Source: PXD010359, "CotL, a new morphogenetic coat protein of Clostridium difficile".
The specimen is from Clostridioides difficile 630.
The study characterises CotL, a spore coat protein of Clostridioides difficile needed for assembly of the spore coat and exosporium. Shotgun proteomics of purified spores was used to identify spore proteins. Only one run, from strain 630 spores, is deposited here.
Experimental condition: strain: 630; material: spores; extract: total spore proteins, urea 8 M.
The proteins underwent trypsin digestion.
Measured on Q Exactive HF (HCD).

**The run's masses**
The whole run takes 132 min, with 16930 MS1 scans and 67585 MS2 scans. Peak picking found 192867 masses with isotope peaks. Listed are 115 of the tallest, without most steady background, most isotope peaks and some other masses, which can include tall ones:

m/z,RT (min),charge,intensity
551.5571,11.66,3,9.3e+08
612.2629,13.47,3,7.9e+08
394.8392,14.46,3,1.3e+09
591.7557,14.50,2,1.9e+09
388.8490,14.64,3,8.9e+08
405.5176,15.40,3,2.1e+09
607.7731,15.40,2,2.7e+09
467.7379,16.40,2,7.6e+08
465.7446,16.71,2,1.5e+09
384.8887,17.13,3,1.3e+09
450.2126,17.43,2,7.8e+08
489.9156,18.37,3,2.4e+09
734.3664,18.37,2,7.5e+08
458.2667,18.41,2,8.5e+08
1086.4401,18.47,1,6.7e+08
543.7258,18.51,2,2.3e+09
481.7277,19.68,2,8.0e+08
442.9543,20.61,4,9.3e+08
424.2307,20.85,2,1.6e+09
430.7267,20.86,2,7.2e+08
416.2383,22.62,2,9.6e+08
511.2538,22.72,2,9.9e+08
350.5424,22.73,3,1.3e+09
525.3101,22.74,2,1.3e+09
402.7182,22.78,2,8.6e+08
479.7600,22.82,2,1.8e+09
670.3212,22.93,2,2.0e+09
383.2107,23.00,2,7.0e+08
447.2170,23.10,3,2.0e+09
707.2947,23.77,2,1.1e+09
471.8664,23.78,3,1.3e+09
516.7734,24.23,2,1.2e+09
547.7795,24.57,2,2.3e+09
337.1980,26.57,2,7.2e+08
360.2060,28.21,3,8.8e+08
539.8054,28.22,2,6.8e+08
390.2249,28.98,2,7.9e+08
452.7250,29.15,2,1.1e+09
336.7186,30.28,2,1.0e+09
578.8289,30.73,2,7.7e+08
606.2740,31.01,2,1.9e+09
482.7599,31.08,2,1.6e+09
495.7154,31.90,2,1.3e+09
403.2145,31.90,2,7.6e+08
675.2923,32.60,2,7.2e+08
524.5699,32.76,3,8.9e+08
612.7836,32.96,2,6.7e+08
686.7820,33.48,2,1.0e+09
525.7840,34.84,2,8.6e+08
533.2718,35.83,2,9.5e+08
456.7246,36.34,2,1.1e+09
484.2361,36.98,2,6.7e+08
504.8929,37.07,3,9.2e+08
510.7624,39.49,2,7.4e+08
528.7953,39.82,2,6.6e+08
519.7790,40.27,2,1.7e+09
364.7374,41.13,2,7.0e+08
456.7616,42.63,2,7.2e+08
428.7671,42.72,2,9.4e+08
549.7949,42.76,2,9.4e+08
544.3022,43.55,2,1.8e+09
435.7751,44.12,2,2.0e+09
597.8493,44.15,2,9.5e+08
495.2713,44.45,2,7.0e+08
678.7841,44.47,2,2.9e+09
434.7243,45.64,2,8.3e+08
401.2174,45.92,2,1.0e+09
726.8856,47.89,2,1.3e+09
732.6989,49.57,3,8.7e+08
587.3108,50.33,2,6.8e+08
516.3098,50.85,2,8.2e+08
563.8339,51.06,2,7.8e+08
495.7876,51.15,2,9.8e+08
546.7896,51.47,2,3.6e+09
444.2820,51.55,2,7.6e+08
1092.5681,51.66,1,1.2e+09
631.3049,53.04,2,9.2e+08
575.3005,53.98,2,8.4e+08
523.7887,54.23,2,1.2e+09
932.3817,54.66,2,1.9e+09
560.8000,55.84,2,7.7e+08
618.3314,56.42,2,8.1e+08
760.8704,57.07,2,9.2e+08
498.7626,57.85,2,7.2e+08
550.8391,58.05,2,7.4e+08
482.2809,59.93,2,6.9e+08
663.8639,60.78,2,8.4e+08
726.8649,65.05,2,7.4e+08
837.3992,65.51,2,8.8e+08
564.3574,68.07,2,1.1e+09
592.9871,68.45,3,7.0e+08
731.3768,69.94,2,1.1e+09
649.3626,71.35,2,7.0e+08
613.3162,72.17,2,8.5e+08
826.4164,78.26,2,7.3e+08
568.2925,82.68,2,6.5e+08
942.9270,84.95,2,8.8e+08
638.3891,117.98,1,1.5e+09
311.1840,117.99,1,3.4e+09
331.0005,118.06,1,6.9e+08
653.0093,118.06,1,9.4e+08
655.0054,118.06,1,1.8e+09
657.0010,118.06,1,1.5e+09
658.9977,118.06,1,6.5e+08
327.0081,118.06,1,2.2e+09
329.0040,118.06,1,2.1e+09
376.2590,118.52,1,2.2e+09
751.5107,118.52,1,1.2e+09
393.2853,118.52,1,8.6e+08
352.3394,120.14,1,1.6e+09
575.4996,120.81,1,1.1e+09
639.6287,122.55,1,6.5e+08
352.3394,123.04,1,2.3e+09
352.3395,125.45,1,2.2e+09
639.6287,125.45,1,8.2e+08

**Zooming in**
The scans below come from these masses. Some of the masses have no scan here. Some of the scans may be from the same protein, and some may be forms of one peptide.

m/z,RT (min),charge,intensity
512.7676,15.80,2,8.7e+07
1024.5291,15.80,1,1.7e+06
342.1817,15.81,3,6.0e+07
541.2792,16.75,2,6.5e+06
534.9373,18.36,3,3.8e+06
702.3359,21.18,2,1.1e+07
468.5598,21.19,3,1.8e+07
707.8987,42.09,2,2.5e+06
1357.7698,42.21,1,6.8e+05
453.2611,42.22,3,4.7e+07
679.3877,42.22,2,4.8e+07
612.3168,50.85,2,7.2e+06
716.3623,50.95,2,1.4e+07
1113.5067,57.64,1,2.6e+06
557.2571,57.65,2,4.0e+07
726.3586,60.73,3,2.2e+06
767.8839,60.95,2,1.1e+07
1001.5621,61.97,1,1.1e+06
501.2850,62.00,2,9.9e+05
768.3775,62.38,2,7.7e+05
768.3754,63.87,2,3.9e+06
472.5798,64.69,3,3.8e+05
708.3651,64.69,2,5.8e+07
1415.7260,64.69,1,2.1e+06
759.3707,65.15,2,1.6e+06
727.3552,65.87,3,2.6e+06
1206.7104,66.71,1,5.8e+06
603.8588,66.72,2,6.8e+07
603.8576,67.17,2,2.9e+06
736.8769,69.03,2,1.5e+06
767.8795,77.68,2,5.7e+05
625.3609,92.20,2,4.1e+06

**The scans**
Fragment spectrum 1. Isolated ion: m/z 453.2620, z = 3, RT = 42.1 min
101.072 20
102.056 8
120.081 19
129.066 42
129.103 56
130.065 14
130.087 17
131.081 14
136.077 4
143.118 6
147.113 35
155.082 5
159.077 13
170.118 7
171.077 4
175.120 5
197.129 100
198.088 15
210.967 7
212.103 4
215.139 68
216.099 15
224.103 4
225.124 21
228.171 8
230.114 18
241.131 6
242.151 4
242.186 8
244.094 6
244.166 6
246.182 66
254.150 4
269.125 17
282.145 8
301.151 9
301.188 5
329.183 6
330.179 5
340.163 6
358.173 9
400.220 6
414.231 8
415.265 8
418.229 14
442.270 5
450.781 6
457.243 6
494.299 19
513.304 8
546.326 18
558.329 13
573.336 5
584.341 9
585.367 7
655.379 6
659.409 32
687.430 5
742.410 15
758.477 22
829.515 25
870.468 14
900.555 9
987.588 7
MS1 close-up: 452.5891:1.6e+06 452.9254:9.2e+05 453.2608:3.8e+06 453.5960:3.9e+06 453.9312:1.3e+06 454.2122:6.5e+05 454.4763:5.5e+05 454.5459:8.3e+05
Fragment annotation:
GA-CO internal	101.07
a1	102.06
GA internal	129.07
y1-H2O	129.10
y1-NH3	130.09
AS-CO internal	131.08
y1	147.11
AS internal	159.08
GAS-H2O internal	198.09
ASA-H2O internal	212.10
a2	215.14
GAS internal	216.10
b2-H2O	225.12
y2-H2O	228.17
ASA internal	230.11
IGA internal	242.15
LK internal	242.19
y2	246.18
b3-H2O	282.15
KGD internal	301.15
IGAS internal	329.18
y4-H2O	400.22
y8++	415.27
y4	418.23
y9-NH3++	442.27
y9++	450.78
y10++	494.30
y5	546.33
y12++	558.33
y6	659.41
y7	758.48
y8	829.52
y9	900.56
y10	987.59
Proposed peptides:
#1 EIGASAAVLKGDVK (prob. 99%)
From: Probable butyrate kinase (buk, Q18CK3)

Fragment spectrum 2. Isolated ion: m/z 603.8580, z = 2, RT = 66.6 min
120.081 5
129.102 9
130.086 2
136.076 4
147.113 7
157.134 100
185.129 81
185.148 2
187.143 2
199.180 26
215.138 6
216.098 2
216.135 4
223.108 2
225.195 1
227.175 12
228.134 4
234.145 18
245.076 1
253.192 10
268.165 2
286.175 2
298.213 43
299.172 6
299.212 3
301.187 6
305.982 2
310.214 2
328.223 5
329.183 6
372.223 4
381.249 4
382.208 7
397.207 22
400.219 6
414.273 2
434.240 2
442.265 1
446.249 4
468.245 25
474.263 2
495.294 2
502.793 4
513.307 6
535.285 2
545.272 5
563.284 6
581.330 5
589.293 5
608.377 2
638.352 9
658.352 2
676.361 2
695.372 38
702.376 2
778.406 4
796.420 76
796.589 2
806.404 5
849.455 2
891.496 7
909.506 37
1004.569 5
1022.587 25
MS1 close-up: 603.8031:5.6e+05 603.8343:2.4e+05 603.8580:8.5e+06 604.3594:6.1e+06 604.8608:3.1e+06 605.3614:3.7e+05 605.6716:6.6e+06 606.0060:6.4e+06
Fragment annotation:
y1-H2O	129.10
y1-NH3	130.09
imm Y	136.08
y1	147.11
a2	157.13
b2	185.13
LT-CO internal	187.14
IL-CO internal	199.18
LT internal	215.14
TGG internal	216.10
y2-H2O	216.14
IL internal	227.18
GGI internal	228.13
y2	234.15
b3	298.21
GGIA internal	299.17
LLT-H2O internal	310.21
LLT internal	328.22
LTGG internal	329.18
y3	397.21
y9-H2O++	446.25
y4	468.25
y10-H2O++	502.79
y5	581.33
b7-H2O	608.38
y6	638.35
y7	695.37
y8-H2O	778.41
y8	796.42
y9-H2O	891.50
y9	909.51
y10-H2O	1004.57
y10	1022.59
Proposed peptides:
#1 AILLTGGIAYSK (prob. 99%)
From: Probable butyrate kinase (buk, Q18CK3)

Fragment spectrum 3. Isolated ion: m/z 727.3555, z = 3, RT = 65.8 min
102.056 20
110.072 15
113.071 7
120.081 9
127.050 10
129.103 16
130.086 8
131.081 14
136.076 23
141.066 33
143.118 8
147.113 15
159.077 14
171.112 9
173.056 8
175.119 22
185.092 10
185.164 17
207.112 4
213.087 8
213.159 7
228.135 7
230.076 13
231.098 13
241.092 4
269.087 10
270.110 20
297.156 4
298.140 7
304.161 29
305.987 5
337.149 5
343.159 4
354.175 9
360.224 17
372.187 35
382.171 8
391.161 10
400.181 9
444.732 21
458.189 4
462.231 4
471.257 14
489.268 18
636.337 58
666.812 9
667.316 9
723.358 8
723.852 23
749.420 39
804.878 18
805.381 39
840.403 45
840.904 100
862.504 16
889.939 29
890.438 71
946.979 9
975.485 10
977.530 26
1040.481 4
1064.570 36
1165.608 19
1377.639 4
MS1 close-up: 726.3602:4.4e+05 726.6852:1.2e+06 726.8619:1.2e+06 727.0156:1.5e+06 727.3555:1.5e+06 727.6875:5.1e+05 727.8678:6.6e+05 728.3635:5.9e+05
Fragment annotation:
imm E	102.06
imm Y	136.08
b2	173.06
y1	175.12
GGL internal	228.14
b3	230.08
b4-H2O	269.09
y2	304.16
N[Deamidated]GGL internal	343.16
a5	372.19
b5-H2O	382.17
b5	400.18
y7++	444.73
AYLN internal	462.23
y11++	666.81
y11++ isotope	667.32
y12++	723.36
y13++	804.88
y13++ isotope	805.38
y14++	840.40
y14++ isotope	840.90
y15++	889.94
y15++ isotope	890.44
Proposed peptides:
#1 GN[Deamidated]GGLVAYLNTNDAREVEER as its M+2 isotope (prob. 90%)
From: Probable butyrate kinase (buk, Q18CK3)

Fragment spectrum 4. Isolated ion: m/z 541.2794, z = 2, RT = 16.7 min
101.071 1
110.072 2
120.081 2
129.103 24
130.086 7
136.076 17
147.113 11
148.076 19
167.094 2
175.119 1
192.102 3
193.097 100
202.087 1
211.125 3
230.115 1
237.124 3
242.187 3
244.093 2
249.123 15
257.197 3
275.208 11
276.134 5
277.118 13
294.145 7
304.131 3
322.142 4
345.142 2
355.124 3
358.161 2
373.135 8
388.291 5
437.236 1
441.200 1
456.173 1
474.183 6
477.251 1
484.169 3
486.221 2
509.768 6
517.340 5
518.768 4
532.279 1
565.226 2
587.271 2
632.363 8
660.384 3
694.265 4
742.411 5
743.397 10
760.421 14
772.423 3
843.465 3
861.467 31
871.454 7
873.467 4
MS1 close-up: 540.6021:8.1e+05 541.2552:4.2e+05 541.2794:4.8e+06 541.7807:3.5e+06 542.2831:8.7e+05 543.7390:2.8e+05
Fragment annotation:
imm Q	101.07
y1-H2O	129.10
y1-NH3	130.09
imm Y	136.08
y1	147.11
a1	193.10
TQ internal	230.12
IK internal	242.19
QD internal	244.09
y2-H2O	257.20
y2	275.21
a2	294.15
b2-H2O	304.13
b2	322.14
TQD internal	345.14
QDE-H2O internal	355.12
DEI internal	358.16
QDE internal	373.14
y3	388.29
TQDE internal	474.18
QDEI internal	486.22
y4	517.34
parent-H2O++	532.28
b4	565.23
y5	632.36
b5	694.27
y6-H2O	742.41
y6-NH3	743.40
y6	760.42
y7-H2O	843.47
y7	861.47
Proposed peptides:
#1 [Carbamidomethyl]-YTQDEIKK (prob. 80%)
From: Probable butyrate kinase (buk, Q18CK3), if the peptide is right

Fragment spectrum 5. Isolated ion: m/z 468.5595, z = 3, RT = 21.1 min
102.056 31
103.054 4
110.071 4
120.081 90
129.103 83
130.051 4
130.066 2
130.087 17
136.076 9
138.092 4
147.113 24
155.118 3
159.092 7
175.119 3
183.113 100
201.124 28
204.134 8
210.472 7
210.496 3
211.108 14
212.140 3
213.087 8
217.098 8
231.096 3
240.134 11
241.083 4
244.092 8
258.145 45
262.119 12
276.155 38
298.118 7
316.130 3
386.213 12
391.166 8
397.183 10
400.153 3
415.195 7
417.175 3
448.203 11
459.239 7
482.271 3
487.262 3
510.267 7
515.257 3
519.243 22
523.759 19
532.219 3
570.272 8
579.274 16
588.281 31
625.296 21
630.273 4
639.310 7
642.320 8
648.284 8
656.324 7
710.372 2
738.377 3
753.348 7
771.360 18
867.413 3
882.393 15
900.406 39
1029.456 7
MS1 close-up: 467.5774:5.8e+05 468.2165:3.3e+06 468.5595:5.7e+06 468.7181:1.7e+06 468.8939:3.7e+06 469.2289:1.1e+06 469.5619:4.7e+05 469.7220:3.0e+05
Fragment annotation:
a1	102.06
y1-H2O	129.10
y1-NH3	130.09
y1	147.11
a2	201.12
b2-H2O	211.11
AGD internal	244.09
y2-H2O	258.15
y2	276.16
y6-NH3++	316.13
EER-H2O internal	397.18
EER internal	415.20
y4	448.20
y8++	459.24
y5	519.24
y9++	523.76
y10-H2O++	579.27
y10++	588.28
b5-H2O	625.30
y6-H2O	630.27
y6	648.28
b6-H2O	738.38
b7-H2O	867.41
Proposed peptides:
#1 EVEERIEAGDEK (prob. 99%)
From: Probable butyrate kinase (buk, Q18CK3)

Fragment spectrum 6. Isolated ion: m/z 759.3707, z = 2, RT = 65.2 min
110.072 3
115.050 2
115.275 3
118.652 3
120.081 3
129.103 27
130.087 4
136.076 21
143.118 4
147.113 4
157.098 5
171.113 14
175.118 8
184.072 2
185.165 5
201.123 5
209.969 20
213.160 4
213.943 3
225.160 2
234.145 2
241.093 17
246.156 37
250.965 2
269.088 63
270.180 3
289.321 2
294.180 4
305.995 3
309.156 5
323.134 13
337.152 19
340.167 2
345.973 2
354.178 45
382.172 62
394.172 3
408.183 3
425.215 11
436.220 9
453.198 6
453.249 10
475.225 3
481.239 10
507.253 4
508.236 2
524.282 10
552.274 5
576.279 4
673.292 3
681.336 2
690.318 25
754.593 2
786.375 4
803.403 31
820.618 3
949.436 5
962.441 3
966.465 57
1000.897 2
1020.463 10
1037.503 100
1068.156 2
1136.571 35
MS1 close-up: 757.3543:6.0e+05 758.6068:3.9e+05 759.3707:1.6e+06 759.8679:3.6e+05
Fragment annotation:
GG internal	115.05
imm Y	136.08
GL-CO internal	143.12
GL internal	171.11
y1	175.12
a3	184.07
LV-CO internal	185.17
LV internal	213.16
a4	241.09
y2	246.16
b4	269.09
GLV internal	270.18
a5	354.18
b5	382.17
a6	453.25
y4	475.23
b6	481.24
a7	524.28
b7	552.27
y5	576.28
y6-NH3	673.29
y6	690.32
y7-NH3	786.38
y7	803.40
y8-NH3	949.44
y8	966.47
y9	1037.50
y10	1136.57
Proposed peptides:
#1 GN[Ammonia-loss]GGLVAYLNTNDAR (prob. 70%)
From: Probable butyrate kinase (buk, Q18CK3), if the peptide is right

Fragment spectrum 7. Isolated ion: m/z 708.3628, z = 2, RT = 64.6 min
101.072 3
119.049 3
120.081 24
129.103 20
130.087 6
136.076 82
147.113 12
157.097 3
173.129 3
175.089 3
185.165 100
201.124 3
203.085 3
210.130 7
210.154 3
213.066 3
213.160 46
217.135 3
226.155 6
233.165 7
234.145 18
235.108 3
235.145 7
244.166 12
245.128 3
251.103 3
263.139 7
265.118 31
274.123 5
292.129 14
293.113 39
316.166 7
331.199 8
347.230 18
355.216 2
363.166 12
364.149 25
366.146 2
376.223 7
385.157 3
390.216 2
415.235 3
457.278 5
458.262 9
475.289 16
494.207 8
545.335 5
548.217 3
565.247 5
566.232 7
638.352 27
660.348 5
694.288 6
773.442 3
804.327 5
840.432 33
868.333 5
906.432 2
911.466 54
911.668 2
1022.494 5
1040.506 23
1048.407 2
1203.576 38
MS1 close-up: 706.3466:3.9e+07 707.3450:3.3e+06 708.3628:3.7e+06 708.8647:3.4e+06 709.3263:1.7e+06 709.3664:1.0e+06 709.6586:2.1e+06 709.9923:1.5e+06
Fragment annotation:
imm Q	101.07
y1-H2O	129.10
y1-NH3	130.09
imm Y	136.08
y1	147.11
IS-CO internal	173.13
AM-CO internal	175.09
a2	185.17
IS internal	201.12
AM internal	203.09
b2	213.16
y2	234.15
AY internal	235.11
VY-CO internal	235.15
VY internal	263.14
YE-CO internal	265.12
AMA internal	274.12
YQ internal	292.13
YE internal	293.11
y3	347.23
AYQ internal	363.17
YEA internal	364.15
MAY internal	366.15
b3	376.22
y4-H2O	457.28
y4-NH3	458.26
y4	475.29
MAYQ internal	494.21
y5	638.35
y7	840.43
y8	911.47
y9-H2O	1022.49
y9	1040.51
y10	1203.58
Proposed peptides:
#1 LVYEAMAYQISK (prob. 99%)
From: Probable butyrate kinase (buk, Q18CK3)

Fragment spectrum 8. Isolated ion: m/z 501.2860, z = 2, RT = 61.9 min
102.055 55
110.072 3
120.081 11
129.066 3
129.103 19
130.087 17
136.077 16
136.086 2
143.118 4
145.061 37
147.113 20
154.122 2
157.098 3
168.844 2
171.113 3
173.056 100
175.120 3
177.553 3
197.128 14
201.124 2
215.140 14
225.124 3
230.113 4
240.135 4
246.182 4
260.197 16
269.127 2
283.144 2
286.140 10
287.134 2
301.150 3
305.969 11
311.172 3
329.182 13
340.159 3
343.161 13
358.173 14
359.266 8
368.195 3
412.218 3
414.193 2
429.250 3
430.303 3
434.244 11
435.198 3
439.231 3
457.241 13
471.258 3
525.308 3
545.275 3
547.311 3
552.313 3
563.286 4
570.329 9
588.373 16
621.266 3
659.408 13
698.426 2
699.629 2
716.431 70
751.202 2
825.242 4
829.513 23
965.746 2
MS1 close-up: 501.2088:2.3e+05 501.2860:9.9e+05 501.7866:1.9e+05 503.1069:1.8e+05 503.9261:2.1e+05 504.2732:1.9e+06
Fragment annotation:
imm E	102.06
GA internal	129.07
y1-H2O	129.10
y1-NH3	130.09
IG-CO internal	143.12
a1	145.06
y1	147.11
IG internal	171.11
b1	173.06
ASA internal	230.11
y2	260.20
b2	286.14
GASA internal	287.13
ASAA internal	301.15
IGAS internal	329.18
b3	343.16
y3	359.27
y4	430.30
y6	588.37
y7	659.41
y8-H2O	698.43
y8	716.43
y9	829.51
Proposed peptides:
#1 [Carbamyl]-EIGASAAVLK (prob. 90%)
From: Probable butyrate kinase (buk, Q18CK3)

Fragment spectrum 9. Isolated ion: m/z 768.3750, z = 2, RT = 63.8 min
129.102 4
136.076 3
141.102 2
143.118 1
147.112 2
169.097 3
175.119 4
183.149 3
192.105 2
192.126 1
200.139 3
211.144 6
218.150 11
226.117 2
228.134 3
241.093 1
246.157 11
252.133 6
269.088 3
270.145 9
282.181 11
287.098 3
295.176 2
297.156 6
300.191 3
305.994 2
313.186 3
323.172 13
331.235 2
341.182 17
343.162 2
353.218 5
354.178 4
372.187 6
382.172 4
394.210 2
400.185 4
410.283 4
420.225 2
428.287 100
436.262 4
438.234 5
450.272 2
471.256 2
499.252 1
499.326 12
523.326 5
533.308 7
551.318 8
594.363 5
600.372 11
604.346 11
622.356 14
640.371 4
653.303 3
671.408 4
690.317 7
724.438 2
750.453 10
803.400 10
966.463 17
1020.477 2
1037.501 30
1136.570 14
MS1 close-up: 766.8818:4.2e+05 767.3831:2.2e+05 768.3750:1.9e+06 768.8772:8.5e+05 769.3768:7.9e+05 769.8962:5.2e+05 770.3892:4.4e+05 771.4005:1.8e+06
Fragment annotation:
imm Y	136.08
y1	175.12
GGL internal	228.13
y2	246.16
b4-H2O	269.09
b4	287.10
N[Deamidated]GGL internal	343.16
a5	372.19
b5-H2O	382.17
b5	400.19
a6	471.26
b6	499.25
y6	690.32
y7	803.40
y8	966.46
y9-NH3	1020.48
y9	1037.50
y10	1136.57
Proposed peptides:
#1 GN[Deamidated]GGLVAYLNTNDAR (prob. 95%)
From: Probable butyrate kinase (buk, Q18CK3)

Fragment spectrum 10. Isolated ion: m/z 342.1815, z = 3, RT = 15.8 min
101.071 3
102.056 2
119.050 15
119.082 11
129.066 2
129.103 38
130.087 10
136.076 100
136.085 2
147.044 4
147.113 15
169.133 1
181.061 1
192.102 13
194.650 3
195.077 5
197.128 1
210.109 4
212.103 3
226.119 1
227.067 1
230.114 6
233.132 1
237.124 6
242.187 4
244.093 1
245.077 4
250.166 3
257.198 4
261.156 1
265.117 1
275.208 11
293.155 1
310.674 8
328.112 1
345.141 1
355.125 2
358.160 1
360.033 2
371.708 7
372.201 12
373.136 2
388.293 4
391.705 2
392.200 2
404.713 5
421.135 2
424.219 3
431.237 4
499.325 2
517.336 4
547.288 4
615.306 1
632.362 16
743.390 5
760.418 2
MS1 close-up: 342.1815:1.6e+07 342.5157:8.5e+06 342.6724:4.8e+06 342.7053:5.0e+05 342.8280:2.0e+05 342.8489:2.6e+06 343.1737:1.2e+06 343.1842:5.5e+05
Fragment annotation:
imm Q	101.07
imm E	102.06
y1-H2O	129.10
y1-NH3	130.09
imm Y	136.08
y1	147.11
y3++	194.65
TQ-H2O internal	212.10
DE-H2O internal	227.07
TQ internal	230.11
a2	237.12
IK internal	242.19
QD internal	244.09
DE internal	245.08
y4-H2O++	250.17
y2-H2O	257.20
b2	265.12
y2	275.21
TQD internal	345.14
QDE-H2O internal	355.13
DEI internal	358.16
y6-H2O++	371.71
y6-NH3++	372.20
QDE internal	373.14
y3	388.29
y7++	431.24
y4-H2O	499.33
y4	517.34
y5	632.36
y6-NH3	743.39
y6	760.42
Proposed peptides:
#1 YTQDEIKK (prob. 99%)
From: Probable butyrate kinase (buk, Q18CK3)

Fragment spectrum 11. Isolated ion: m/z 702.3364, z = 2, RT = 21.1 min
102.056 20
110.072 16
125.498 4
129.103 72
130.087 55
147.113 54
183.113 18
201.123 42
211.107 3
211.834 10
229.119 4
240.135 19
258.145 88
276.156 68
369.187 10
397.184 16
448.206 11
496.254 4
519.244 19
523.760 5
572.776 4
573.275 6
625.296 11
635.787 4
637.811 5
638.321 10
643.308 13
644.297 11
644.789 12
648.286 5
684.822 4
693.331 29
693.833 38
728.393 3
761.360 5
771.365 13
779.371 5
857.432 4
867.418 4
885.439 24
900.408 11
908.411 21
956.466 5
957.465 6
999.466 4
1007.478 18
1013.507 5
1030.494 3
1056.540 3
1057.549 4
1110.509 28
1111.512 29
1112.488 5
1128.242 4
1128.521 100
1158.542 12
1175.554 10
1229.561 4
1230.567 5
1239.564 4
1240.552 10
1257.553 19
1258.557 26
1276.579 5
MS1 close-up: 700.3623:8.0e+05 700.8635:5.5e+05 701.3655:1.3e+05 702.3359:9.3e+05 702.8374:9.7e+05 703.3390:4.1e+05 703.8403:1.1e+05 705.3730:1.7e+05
The same neutral mass as scan 5, in a different charge state and at about the same time. Recurring here: that scan's y1, y2, y4, y5, y6 and y9++.
Fragment annotation:
a1	102.06
y1-H2O	129.10
y1-NH3	130.09
y1	147.11
a2	201.12
b2-H2O	211.11
b2	229.12
y2-H2O	258.15
y2	276.16
y4	448.21
y5	519.24
y9++	523.76
b5-H2O	625.30
y11++	637.81
b5	643.31
y6	648.29
parent-H2O++	693.33
parent-NH3++	693.83
y7	761.36
a7	857.43
b7-H2O	867.42
b7	885.44
b8	956.47
b8 isotope	957.47
b9	1013.51
b10-H2O	1110.51
b10-NH3	1111.51
b10	1128.52
y10-NH3	1158.54
y10	1175.55
a11	1229.56
a11 isotope	1230.57
b11-H2O	1239.56
b11-NH3	1240.55
b11	1257.55
b11 isotope	1258.56
Proposed peptides:
#1 EVEERIEAGDEK (prob. 98%)
From: Probable butyrate kinase (buk, Q18CK3)

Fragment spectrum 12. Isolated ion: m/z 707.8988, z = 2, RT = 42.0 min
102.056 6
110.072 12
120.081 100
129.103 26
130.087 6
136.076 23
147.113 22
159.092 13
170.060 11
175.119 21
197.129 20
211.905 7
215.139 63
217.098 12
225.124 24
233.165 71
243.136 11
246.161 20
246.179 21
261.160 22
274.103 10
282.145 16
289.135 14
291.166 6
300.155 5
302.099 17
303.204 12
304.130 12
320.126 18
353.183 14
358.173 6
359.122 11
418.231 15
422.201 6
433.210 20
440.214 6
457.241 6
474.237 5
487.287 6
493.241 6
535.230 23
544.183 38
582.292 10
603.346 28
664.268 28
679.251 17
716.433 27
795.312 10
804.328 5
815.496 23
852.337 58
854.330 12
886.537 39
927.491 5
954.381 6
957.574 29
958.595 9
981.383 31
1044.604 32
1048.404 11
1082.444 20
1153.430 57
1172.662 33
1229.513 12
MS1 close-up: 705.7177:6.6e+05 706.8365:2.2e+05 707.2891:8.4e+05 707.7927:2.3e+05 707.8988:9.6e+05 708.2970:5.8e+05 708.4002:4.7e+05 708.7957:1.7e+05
Relative to scan 1, the neutral mass is about 57.02 Da heavier. Shared peaks include scan 1's y1, y2 and y4. Shifted by that mass: scan 1's y5 to 603.35, y6 to 716.43, y7 to 815.50, y8 to 886.54, y9 to 957.57.
Fragment annotation:
a1	102.06
y1-H2O	129.10
y1-NH3	130.09
y1	147.11
a2	215.14
b2-H2O	225.12
b2	243.14
y2	246.18
b3-H2O	282.15
b3	300.16
b4-H2O	353.18
K[Carbamidomethyl]GD internal	358.17
y4	418.23
b5-H2O	440.21
K[Carbamidomethyl]GDV internal	457.24
b7-H2O	582.29
y5	603.35
y6	716.43
y7	815.50
y8	886.54
y9	957.57
y10	1044.60
y12	1172.66
Proposed peptides:
#1 EIGASAAVLK[Carbamidomethyl]GDVK (prob. 70%)
From: Probable butyrate kinase (buk, Q18CK3), if the peptide is right

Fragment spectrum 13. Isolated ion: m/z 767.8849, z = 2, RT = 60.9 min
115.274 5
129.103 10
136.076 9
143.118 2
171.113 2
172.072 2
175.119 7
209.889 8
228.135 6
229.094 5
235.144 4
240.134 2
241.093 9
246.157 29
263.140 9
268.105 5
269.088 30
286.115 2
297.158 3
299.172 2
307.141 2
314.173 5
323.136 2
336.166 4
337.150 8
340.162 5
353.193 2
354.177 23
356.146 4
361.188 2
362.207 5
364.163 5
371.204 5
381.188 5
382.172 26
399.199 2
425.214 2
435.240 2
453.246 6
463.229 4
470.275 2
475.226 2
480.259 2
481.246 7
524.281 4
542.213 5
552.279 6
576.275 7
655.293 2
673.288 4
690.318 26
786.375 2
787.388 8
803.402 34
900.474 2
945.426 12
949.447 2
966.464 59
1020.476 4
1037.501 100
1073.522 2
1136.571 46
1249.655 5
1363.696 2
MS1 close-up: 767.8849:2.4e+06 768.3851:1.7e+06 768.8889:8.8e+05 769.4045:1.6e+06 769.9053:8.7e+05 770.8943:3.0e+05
Against scan 9, the neutral mass is about 0.98 Da lighter. Shared peaks include that scan's y1, y2, y6, y7, y8, y9 and y10. Shifted by that mass: scan 9's b4 to 286.12, b5 to 399.20.
Fragment annotation:
imm Y	136.08
GL-CO internal	143.12
GL internal	171.11
b2	172.07
y1	175.12
LN internal	228.14
b3	229.09
y2	246.16
b4-H2O	268.11
b4-NH3	269.09
b4	286.12
a5	371.20
b5-H2O	381.19
b5-NH3	382.17
b5	399.20
y4	475.23
b6-H2O	480.26
b6-NH3	481.25
b7-NH3	552.28
y5	576.28
y6-NH3	673.29
y6	690.32
y7-NH3	786.38
y7	803.40
y8-NH3	949.45
y8	966.46
y9-NH3	1020.48
y9	1037.50
y10	1136.57
y11	1249.66
y13	1363.70
Proposed peptides:
#1 GNGGLVAYLNTNDAR (prob. 95%)
From: Probable butyrate kinase (buk, Q18CK3)

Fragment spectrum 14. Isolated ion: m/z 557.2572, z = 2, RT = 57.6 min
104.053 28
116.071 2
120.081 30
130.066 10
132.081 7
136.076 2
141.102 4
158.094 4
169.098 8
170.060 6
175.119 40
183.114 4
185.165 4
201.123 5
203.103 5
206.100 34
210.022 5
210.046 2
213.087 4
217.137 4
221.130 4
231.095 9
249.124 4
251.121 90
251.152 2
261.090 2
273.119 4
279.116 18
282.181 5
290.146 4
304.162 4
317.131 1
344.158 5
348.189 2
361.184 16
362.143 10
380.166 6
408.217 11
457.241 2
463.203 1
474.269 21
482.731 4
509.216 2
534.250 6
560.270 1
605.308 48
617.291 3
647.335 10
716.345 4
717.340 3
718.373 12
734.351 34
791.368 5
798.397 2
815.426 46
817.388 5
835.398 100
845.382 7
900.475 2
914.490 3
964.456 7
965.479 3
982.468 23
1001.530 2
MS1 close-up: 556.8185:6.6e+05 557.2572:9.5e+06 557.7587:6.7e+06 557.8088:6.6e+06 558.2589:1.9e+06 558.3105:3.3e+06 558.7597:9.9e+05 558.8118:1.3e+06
Fragment annotation:
imm M	104.05
imm F	120.08
y1-NH3	158.09
y1	175.12
FT-CO internal	221.13
FT internal	249.12
a2	251.12
EM internal	261.09
y2-NH3	273.12
b2	279.12
y2	290.15
y3-NH3	344.16
y3	361.18
b3	380.17
y4-NH3	457.24
y4	474.27
y8-H2O++	482.73
y5	605.31
y6-H2O	716.35
y6	734.35
y7-H2O	817.39
y7	835.40
y8-H2O	964.46
y8	982.47
Proposed peptides:
#1 MFTEMIADR (prob. 99%)
From: Probable butyrate kinase (buk, Q18CK3)
Probable second peptide in the scan: LSVPALTEER (2+), giving b2 201.12, y2 304.16, y4 534.25, y5 647.34, y6 718.37, y7 815.43, y8 914.49, y9 1001.53

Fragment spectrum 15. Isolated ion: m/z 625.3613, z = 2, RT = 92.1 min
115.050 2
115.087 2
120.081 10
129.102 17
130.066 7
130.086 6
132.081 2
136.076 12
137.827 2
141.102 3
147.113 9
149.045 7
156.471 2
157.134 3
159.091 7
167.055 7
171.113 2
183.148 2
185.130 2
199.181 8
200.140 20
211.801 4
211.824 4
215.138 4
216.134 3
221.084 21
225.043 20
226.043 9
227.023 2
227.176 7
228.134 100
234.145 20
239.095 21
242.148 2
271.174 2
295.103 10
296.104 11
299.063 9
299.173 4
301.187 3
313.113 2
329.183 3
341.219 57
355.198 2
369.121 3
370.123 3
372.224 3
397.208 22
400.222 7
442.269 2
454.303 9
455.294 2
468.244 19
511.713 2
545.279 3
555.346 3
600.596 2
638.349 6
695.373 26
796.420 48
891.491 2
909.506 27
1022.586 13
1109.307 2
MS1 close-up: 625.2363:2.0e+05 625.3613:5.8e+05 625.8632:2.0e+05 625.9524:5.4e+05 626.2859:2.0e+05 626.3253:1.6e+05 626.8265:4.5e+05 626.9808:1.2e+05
Relative to scan 2, the neutral mass is about 43.01 Da heavier. Shared peaks include scan 2's y2, y3, y4, y6, y7, y8, y9 and y10. Moved by the same mass: that scan's b2 to 228.13, b3 to 341.22.
Fragment annotation:
b1	115.05
y1-H2O	129.10
y1-NH3	130.09
imm Y	136.08
y1	147.11
IA-CO internal	157.13
GI internal	171.11
IA internal	185.13
IL-CO internal	199.18
a2	200.14
LT internal	215.14
y2-H2O	216.13
IL internal	227.18
b2	228.13
y2	234.15
GIA internal	242.15
GGIA internal	299.17
LTGG internal	329.18
b3	341.22
y3	397.21
b4	454.30
y4	468.24
b5	555.35
y6	638.35
y7	695.37
y8	796.42
y9-H2O	891.49
y9	909.51
y10	1022.59
Proposed peptides:
#1 [Carbamyl]-AILLTGGIAYSK (prob. 85%)
From: Probable butyrate kinase (buk, Q18CK3)

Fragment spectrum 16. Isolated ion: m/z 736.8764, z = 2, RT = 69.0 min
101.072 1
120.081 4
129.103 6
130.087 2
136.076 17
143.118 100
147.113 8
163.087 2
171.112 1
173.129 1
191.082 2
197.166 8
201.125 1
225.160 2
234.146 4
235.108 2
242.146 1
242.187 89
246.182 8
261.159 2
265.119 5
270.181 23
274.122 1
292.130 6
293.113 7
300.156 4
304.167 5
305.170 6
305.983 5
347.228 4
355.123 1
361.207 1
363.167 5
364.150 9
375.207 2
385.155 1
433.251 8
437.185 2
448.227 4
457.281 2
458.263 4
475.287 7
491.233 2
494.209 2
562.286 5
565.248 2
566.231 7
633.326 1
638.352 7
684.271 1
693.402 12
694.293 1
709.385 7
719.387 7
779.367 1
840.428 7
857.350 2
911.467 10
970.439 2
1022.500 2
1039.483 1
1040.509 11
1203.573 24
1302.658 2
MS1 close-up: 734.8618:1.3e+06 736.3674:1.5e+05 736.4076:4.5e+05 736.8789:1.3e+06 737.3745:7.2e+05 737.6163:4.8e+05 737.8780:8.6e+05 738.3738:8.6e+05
Compared with scan 7, this peptide measures about 57.03 Da heavier. Recurring here: scan 7's y2, y3, y4, y5, y7, y8, y9 and y10. Moved by the same mass: scan 7's b2 to 270.18, b3 to 433.25.
Fragment annotation:
imm Q	101.07
y1-H2O	129.10
y1-NH3	130.09
imm Y	136.08
a1	143.12
y1	147.11
b1	171.11
IS-CO internal	173.13
IS internal	201.13
y2	234.15
AY internal	235.11
a2	242.19
YE-CO internal	265.12
b2	270.18
AMA internal	274.12
YQ internal	292.13
YE internal	293.11
y3	347.23
AYQ internal	363.17
YEA internal	364.15
b3	433.25
AMAY internal	437.19
y4-H2O	457.28
y4-NH3	458.26
y4	475.29
MAYQ internal	494.21
b4	562.29
b5	633.33
y5	638.35
y6	709.39
y7	840.43
y8	911.47
y9-H2O	1022.50
y9	1040.51
y10	1203.57
Proposed peptides:
#1 [Carbamidomethyl]-LVYEAMAYQISK (prob. 90%)
From: Probable butyrate kinase (buk, Q18CK3)

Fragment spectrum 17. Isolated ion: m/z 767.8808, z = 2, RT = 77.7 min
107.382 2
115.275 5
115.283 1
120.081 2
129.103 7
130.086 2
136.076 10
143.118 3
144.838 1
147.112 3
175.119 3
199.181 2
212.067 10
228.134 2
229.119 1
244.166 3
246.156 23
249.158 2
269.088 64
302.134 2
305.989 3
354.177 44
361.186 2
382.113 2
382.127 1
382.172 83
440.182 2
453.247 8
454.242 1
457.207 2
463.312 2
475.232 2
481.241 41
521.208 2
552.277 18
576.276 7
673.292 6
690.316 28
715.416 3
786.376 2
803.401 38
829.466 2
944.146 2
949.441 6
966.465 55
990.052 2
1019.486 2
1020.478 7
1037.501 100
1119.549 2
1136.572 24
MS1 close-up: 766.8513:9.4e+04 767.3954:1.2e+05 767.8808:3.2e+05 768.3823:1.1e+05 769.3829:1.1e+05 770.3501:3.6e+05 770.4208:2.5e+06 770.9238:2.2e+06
The same precursor as scan 13, but 17 min later. The peaks in common include that scan's y1, y2, y5, y6, y7, y8, y9 and y10.
Fragment annotation:
imm Y	136.08
y1	175.12
b3-NH3	212.07
LN internal	228.13
y2	246.16
b4-NH3	269.09
y3	361.19
b5-NH3	382.17
b6-NH3	481.24
b7-NH3	552.28
y5	576.28
y6-NH3	673.29
y6	690.32
y7-NH3	786.38
y7	803.40
y8-NH3	949.44
y8	966.47
y9-H2O	1019.49
y9-NH3	1020.48
y9	1037.50
y10-NH3	1119.55
y10	1136.57
Proposed peptides:
#1 GNGGLVAYLNTNDAR (prob. 95%)
From: Probable butyrate kinase (buk, Q18CK3)

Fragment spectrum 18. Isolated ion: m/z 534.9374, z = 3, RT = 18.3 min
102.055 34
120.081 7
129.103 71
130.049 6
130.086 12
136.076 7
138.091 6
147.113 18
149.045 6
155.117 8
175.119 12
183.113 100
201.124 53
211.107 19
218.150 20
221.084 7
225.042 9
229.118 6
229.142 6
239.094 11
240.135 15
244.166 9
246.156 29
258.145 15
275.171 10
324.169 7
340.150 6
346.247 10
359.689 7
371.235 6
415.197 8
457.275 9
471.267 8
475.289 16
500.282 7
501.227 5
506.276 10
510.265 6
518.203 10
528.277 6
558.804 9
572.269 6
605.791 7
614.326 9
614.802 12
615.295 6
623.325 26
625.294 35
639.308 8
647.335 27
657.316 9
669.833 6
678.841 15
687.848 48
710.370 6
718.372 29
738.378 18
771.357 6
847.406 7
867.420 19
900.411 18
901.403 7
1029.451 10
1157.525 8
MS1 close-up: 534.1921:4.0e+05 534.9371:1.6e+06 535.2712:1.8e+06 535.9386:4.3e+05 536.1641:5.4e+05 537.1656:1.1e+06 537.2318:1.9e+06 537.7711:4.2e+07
Against scan 11, the neutral mass is about 199.13 Da heavier. The peaks in common include that scan's b2 and y1. Moved by the same mass, divided by the ion's charge: scan 11's y2 to 475.29 (y4 here), y4 to 647.34 (y6 here), y5 to 718.37 (y7 here), y9++ to 623.33 (y11++ here).
Fragment annotation:
a1	102.06
y1-H2O	129.10
y1-NH3	130.09
y1	147.11
a2	201.12
b2-H2O	211.11
y2	218.15
b2	229.12
y4-H2O++	229.14
EK-H2O internal	240.14
EK internal	258.15
y6++	324.17
b3-H2O	340.15
y3	346.25
y7++	359.69
y4-H2O	457.28
y4	475.29
EERI internal	528.28
y10++	558.80
y11-H2O++	614.33
y11++	623.33
b5-H2O	625.29
y6	647.34
y12-H2O++	678.84
y12++	687.85
y7	718.37
b6-H2O	738.38
b7-H2O	867.42
Proposed peptides:
#1 EVEERIEAGDEKAK (prob. 99%)
From: Probable butyrate kinase (buk, Q18CK3)

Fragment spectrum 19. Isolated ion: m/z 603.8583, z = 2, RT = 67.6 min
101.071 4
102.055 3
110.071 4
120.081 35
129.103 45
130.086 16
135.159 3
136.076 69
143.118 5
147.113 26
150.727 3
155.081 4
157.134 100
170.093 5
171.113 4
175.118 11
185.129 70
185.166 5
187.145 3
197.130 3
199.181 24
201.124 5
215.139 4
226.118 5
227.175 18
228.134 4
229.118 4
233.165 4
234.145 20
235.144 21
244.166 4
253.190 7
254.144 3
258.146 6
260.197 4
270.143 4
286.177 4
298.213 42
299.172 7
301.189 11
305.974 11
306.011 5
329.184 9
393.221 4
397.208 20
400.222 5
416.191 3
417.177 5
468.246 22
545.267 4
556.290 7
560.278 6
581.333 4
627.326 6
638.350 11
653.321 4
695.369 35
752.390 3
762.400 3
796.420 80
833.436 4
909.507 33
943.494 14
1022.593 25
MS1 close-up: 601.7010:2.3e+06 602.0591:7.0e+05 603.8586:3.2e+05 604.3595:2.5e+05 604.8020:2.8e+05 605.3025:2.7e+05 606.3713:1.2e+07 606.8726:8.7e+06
The same precursor as scan 2. Shared peaks include scan 2's y3, y4, y5, y6, y7, y8, y9 and y10.
Fragment annotation:
y1-H2O	129.10
y1-NH3	130.09
imm Y	136.08
GI-CO internal	143.12
y1	147.11
a2	157.13
GI internal	171.11
b2	185.13
LT-CO internal	187.15
LT-H2O internal	197.13
IL-CO internal	199.18
LT internal	215.14
IL internal	227.18
GGI internal	228.13
y2	234.15
b3	298.21
GGIA internal	299.17
LTGG internal	329.18
y3	397.21
y4	468.25
y5	581.33
y6	638.35
y7	695.37
y8	796.42
y9	909.51
y10	1022.59
Proposed peptides:
#1 AILLTGGIAYSK (prob. 99%)
From: Probable butyrate kinase (buk, Q18CK3)

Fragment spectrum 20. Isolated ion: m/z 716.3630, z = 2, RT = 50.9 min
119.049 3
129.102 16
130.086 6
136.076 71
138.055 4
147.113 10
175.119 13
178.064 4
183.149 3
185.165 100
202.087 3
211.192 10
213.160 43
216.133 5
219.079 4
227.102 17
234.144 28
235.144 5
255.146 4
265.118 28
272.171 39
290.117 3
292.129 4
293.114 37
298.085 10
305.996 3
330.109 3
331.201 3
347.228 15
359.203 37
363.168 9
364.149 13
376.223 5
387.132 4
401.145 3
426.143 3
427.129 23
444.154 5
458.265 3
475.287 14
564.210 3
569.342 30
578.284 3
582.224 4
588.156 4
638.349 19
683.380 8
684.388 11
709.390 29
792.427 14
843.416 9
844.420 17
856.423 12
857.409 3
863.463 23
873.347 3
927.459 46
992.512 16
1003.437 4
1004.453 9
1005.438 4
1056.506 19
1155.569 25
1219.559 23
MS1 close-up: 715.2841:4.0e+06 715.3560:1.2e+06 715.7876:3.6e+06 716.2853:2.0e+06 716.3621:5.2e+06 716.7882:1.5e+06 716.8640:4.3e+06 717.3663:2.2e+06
Compared with scan 7, the neutral mass is about 16.00 Da heavier. The peaks in common include that scan's b2, b3, y1, y2, y3, y4 and y5. Shifted by that mass: scan 7's y7 to 856.42, y8 to 927.46, y9 to 1056.51, y10 to 1219.56.
Fragment annotation:
y1-H2O	129.10
y1-NH3	130.09
imm Y	136.08
y1	147.11
a2	185.17
b2	213.16
y2-H2O	216.13
AM[Oxidation] internal	219.08
y2	234.14
YE-CO internal	265.12
AM[Oxidation]A internal	290.12
YQ internal	292.13
YE internal	293.11
y3	347.23
AYQ internal	363.17
YEA internal	364.15
b3	376.22
y4-NH3	458.27
y4	475.29
y5	638.35
y6	709.39
y7-CH4SO	792.43
y7	856.42
y8-CH4SO	863.46
y8	927.46
y9	1056.51
y10-CH4SO	1155.57
y10	1219.56
Proposed peptides:
#1 LVYEAM[Oxidation]AYQISK (prob. 99%)
From: Probable butyrate kinase (buk, Q18CK3)

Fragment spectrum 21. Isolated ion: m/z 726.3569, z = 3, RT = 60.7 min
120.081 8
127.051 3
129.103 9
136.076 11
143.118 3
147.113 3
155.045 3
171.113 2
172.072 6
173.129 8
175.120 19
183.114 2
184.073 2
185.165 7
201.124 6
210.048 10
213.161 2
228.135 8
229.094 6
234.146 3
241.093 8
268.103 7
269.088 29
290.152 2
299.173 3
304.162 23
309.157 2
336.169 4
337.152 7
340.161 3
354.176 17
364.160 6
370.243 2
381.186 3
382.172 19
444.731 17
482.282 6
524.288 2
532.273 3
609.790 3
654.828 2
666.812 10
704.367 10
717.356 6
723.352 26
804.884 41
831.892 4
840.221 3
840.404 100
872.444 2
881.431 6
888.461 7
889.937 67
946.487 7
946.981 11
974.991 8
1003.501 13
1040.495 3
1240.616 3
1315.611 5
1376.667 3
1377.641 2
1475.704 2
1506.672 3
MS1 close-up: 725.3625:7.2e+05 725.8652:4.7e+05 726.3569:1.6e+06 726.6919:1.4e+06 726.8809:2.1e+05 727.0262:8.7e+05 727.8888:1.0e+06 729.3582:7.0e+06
Compared with scan 13, the neutral mass is about 642.29 Da heavier. Recurring here: scan 13's b2, b3 and y1. Moved by the same mass: that scan's y2 to 888.46 (y7 here).
Fragment annotation:
imm Y	136.08
GL-CO internal	143.12
b2-NH3	155.05
GL internal	171.11
b2	172.07
y1	175.12
LV-CO internal	185.17
LV internal	213.16
LN internal	228.14
b3	229.09
b4-H2O	268.10
b4-NH3	269.09
y2	304.16
b5-H2O	381.19
b5-NH3	382.17
y7++	444.73
y4	532.27
y10++	609.79
y11++	666.81
y12++	723.35
y13++	804.88
y14-NH3++	831.89
y14++	840.40
y15-NH3++	881.43
y7	888.46
y15++	889.94
y16++	946.49
y16++ isotope	946.98
y17++	974.99
y18++	1003.50
Proposed peptides:
#1 GNGGLVAYLNTNDAREVEER (prob. 99%)
From: Probable butyrate kinase (buk, Q18CK3)

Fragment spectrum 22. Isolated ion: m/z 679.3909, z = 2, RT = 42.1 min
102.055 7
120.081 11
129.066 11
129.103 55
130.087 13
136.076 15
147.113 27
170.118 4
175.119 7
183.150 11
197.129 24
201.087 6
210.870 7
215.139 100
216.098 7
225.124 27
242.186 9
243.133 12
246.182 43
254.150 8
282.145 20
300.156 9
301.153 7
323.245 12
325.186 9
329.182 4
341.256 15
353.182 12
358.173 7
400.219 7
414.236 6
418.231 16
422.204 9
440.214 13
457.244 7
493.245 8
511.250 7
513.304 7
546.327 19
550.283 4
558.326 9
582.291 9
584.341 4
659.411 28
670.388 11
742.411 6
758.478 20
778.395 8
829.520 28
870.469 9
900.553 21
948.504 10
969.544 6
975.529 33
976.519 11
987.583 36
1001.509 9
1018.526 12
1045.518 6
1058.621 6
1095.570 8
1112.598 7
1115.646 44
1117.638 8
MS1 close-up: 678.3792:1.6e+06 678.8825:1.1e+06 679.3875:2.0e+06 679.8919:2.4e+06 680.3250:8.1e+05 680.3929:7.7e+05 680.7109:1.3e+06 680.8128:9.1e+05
The same neutral mass as scan 1, at another charge and at about the same time. Shared peaks include scan 1's y4, y5, y6, y7, y8, y9, y10 and y12++.
Fragment annotation:
a1	102.06
GA internal	129.07
y1-H2O	129.10
y1-NH3	130.09
y1	147.11
a2	215.14
GAS internal	216.10
b2-H2O	225.12
LK internal	242.19
b2	243.13
y2	246.18
b3-H2O	282.15
b3	300.16
KGD internal	301.15
IGAS internal	329.18
VLK internal	341.26
b4-H2O	353.18
y4-H2O	400.22
LKGD internal	414.24
y4	418.23
b5-H2O	440.21
b6-H2O	511.25
y5	546.33
y12++	558.33
b7-H2O	582.29
y6	659.41
parent-H2O++	670.39
y7	758.48
y8	829.52
y9	900.55
y10	987.58
y11	1058.62
b12-NH3	1095.57
b12	1112.60
y12	1115.65
Proposed peptides:
#1 EIGASAAVLKGDVK (prob. 99%)
From: Probable butyrate kinase (buk, Q18CK3)

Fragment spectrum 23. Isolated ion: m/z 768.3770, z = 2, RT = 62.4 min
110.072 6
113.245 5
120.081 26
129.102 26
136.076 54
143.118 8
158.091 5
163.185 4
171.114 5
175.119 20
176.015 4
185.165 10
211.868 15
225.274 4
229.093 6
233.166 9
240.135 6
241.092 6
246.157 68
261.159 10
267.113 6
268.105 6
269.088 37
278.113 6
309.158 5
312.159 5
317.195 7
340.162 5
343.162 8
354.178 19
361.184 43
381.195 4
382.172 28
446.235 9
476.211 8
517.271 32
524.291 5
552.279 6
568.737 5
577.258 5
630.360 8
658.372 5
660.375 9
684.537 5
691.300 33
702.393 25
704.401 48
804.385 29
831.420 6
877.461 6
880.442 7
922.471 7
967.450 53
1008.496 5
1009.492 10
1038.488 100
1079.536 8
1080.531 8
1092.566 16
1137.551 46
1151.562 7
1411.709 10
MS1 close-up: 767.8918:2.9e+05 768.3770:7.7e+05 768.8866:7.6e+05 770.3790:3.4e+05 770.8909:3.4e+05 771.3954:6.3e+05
Relative to scan 13, the neutral mass is about 0.98 Da heavier. The peaks in common include that scan's b3, y1 and y2. Shifted by that mass: scan 13's y4 to 476.21, y5 to 577.26, y6 to 691.30, y7 to 804.39, y8 to 967.45.
Fragment annotation:
imm Y	136.08
GL-CO internal	143.12
y1-NH3	158.09
GL internal	171.11
y1	175.12
b3	229.09
y2	246.16
b4-H2O	268.11
b4-NH3	269.09
y3	361.18
b5-NH3	382.17
y4	476.21
b7-NH3	552.28
y5	577.26
y6	691.30
y7	804.39
y8	967.45
y9	1038.49
y10	1137.55
Proposed peptides:
#1 GNGGLVAYLNTN[Deamidated]DAR (prob. 98%)
From: Probable butyrate kinase (buk, Q18CK3)

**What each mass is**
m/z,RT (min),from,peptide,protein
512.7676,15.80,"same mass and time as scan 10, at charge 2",YTQDEIKK,buk
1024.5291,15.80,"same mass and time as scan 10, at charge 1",YTQDEIKK,buk
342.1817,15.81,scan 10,YTQDEIKK,buk
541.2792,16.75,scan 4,[Carbamidomethyl]-YTQDEIKK (uncertain),"buk, if the peptide is right"
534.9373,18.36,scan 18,EVEERIEAGDEKAK,buk
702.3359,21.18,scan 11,EVEERIEAGDEK,buk
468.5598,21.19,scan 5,EVEERIEAGDEK,buk
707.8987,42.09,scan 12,EIGASAAVLK[Carbamidomethyl]GDVK (uncertain),"buk, if the peptide is right"
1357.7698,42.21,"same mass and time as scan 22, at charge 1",EIGASAAVLKGDVK,buk
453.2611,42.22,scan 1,EIGASAAVLKGDVK,buk
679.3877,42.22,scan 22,EIGASAAVLKGDVK,buk
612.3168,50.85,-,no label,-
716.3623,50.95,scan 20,LVYEAM[Oxidation]AYQISK,buk
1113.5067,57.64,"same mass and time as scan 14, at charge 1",MFTEMIADR,buk
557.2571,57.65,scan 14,MFTEMIADR,buk
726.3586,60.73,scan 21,GNGGLVAYLNTNDAREVEER,buk
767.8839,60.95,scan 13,GNGGLVAYLNTNDAR,buk
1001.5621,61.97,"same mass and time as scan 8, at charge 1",[Carbamyl]-EIGASAAVLK,buk
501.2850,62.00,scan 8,[Carbamyl]-EIGASAAVLK,buk
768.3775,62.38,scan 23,GNGGLVAYLNTN[Deamidated]DAR,buk
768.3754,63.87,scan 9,GN[Deamidated]GGLVAYLNTNDAR,buk
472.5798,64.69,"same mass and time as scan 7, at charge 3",LVYEAMAYQISK,buk
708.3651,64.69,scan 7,LVYEAMAYQISK,buk
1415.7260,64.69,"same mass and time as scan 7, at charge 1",LVYEAMAYQISK,buk
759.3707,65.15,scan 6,GN[Ammonia-loss]GGLVAYLNTNDAR (uncertain),"buk, if the peptide is right"
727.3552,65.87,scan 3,GN[Deamidated]GGLVAYLNTNDAREVEER as its M+2 isotope,buk
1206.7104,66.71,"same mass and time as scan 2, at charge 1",AILLTGGIAYSK,buk
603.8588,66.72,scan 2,AILLTGGIAYSK,buk
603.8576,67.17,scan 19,AILLTGGIAYSK,buk
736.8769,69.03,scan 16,[Carbamidomethyl]-LVYEAMAYQISK,buk
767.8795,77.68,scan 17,GNGGLVAYLNTNDAR,buk
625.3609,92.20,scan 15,[Carbamyl]-AILLTGGIAYSK,buk

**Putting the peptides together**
- Scans 1, 2, 3, 5, 7, 8, 9, 10, 11, 13, 14, 15, 16, 17, 18, 19, 20, 21, 22 and 23: 10 peptides of Probable butyrate kinase (buk, Q18CK3). These scans cover residues 235-242 and 246-321 of its 359 residues. Scans 4, 6 and 12 may belong here too.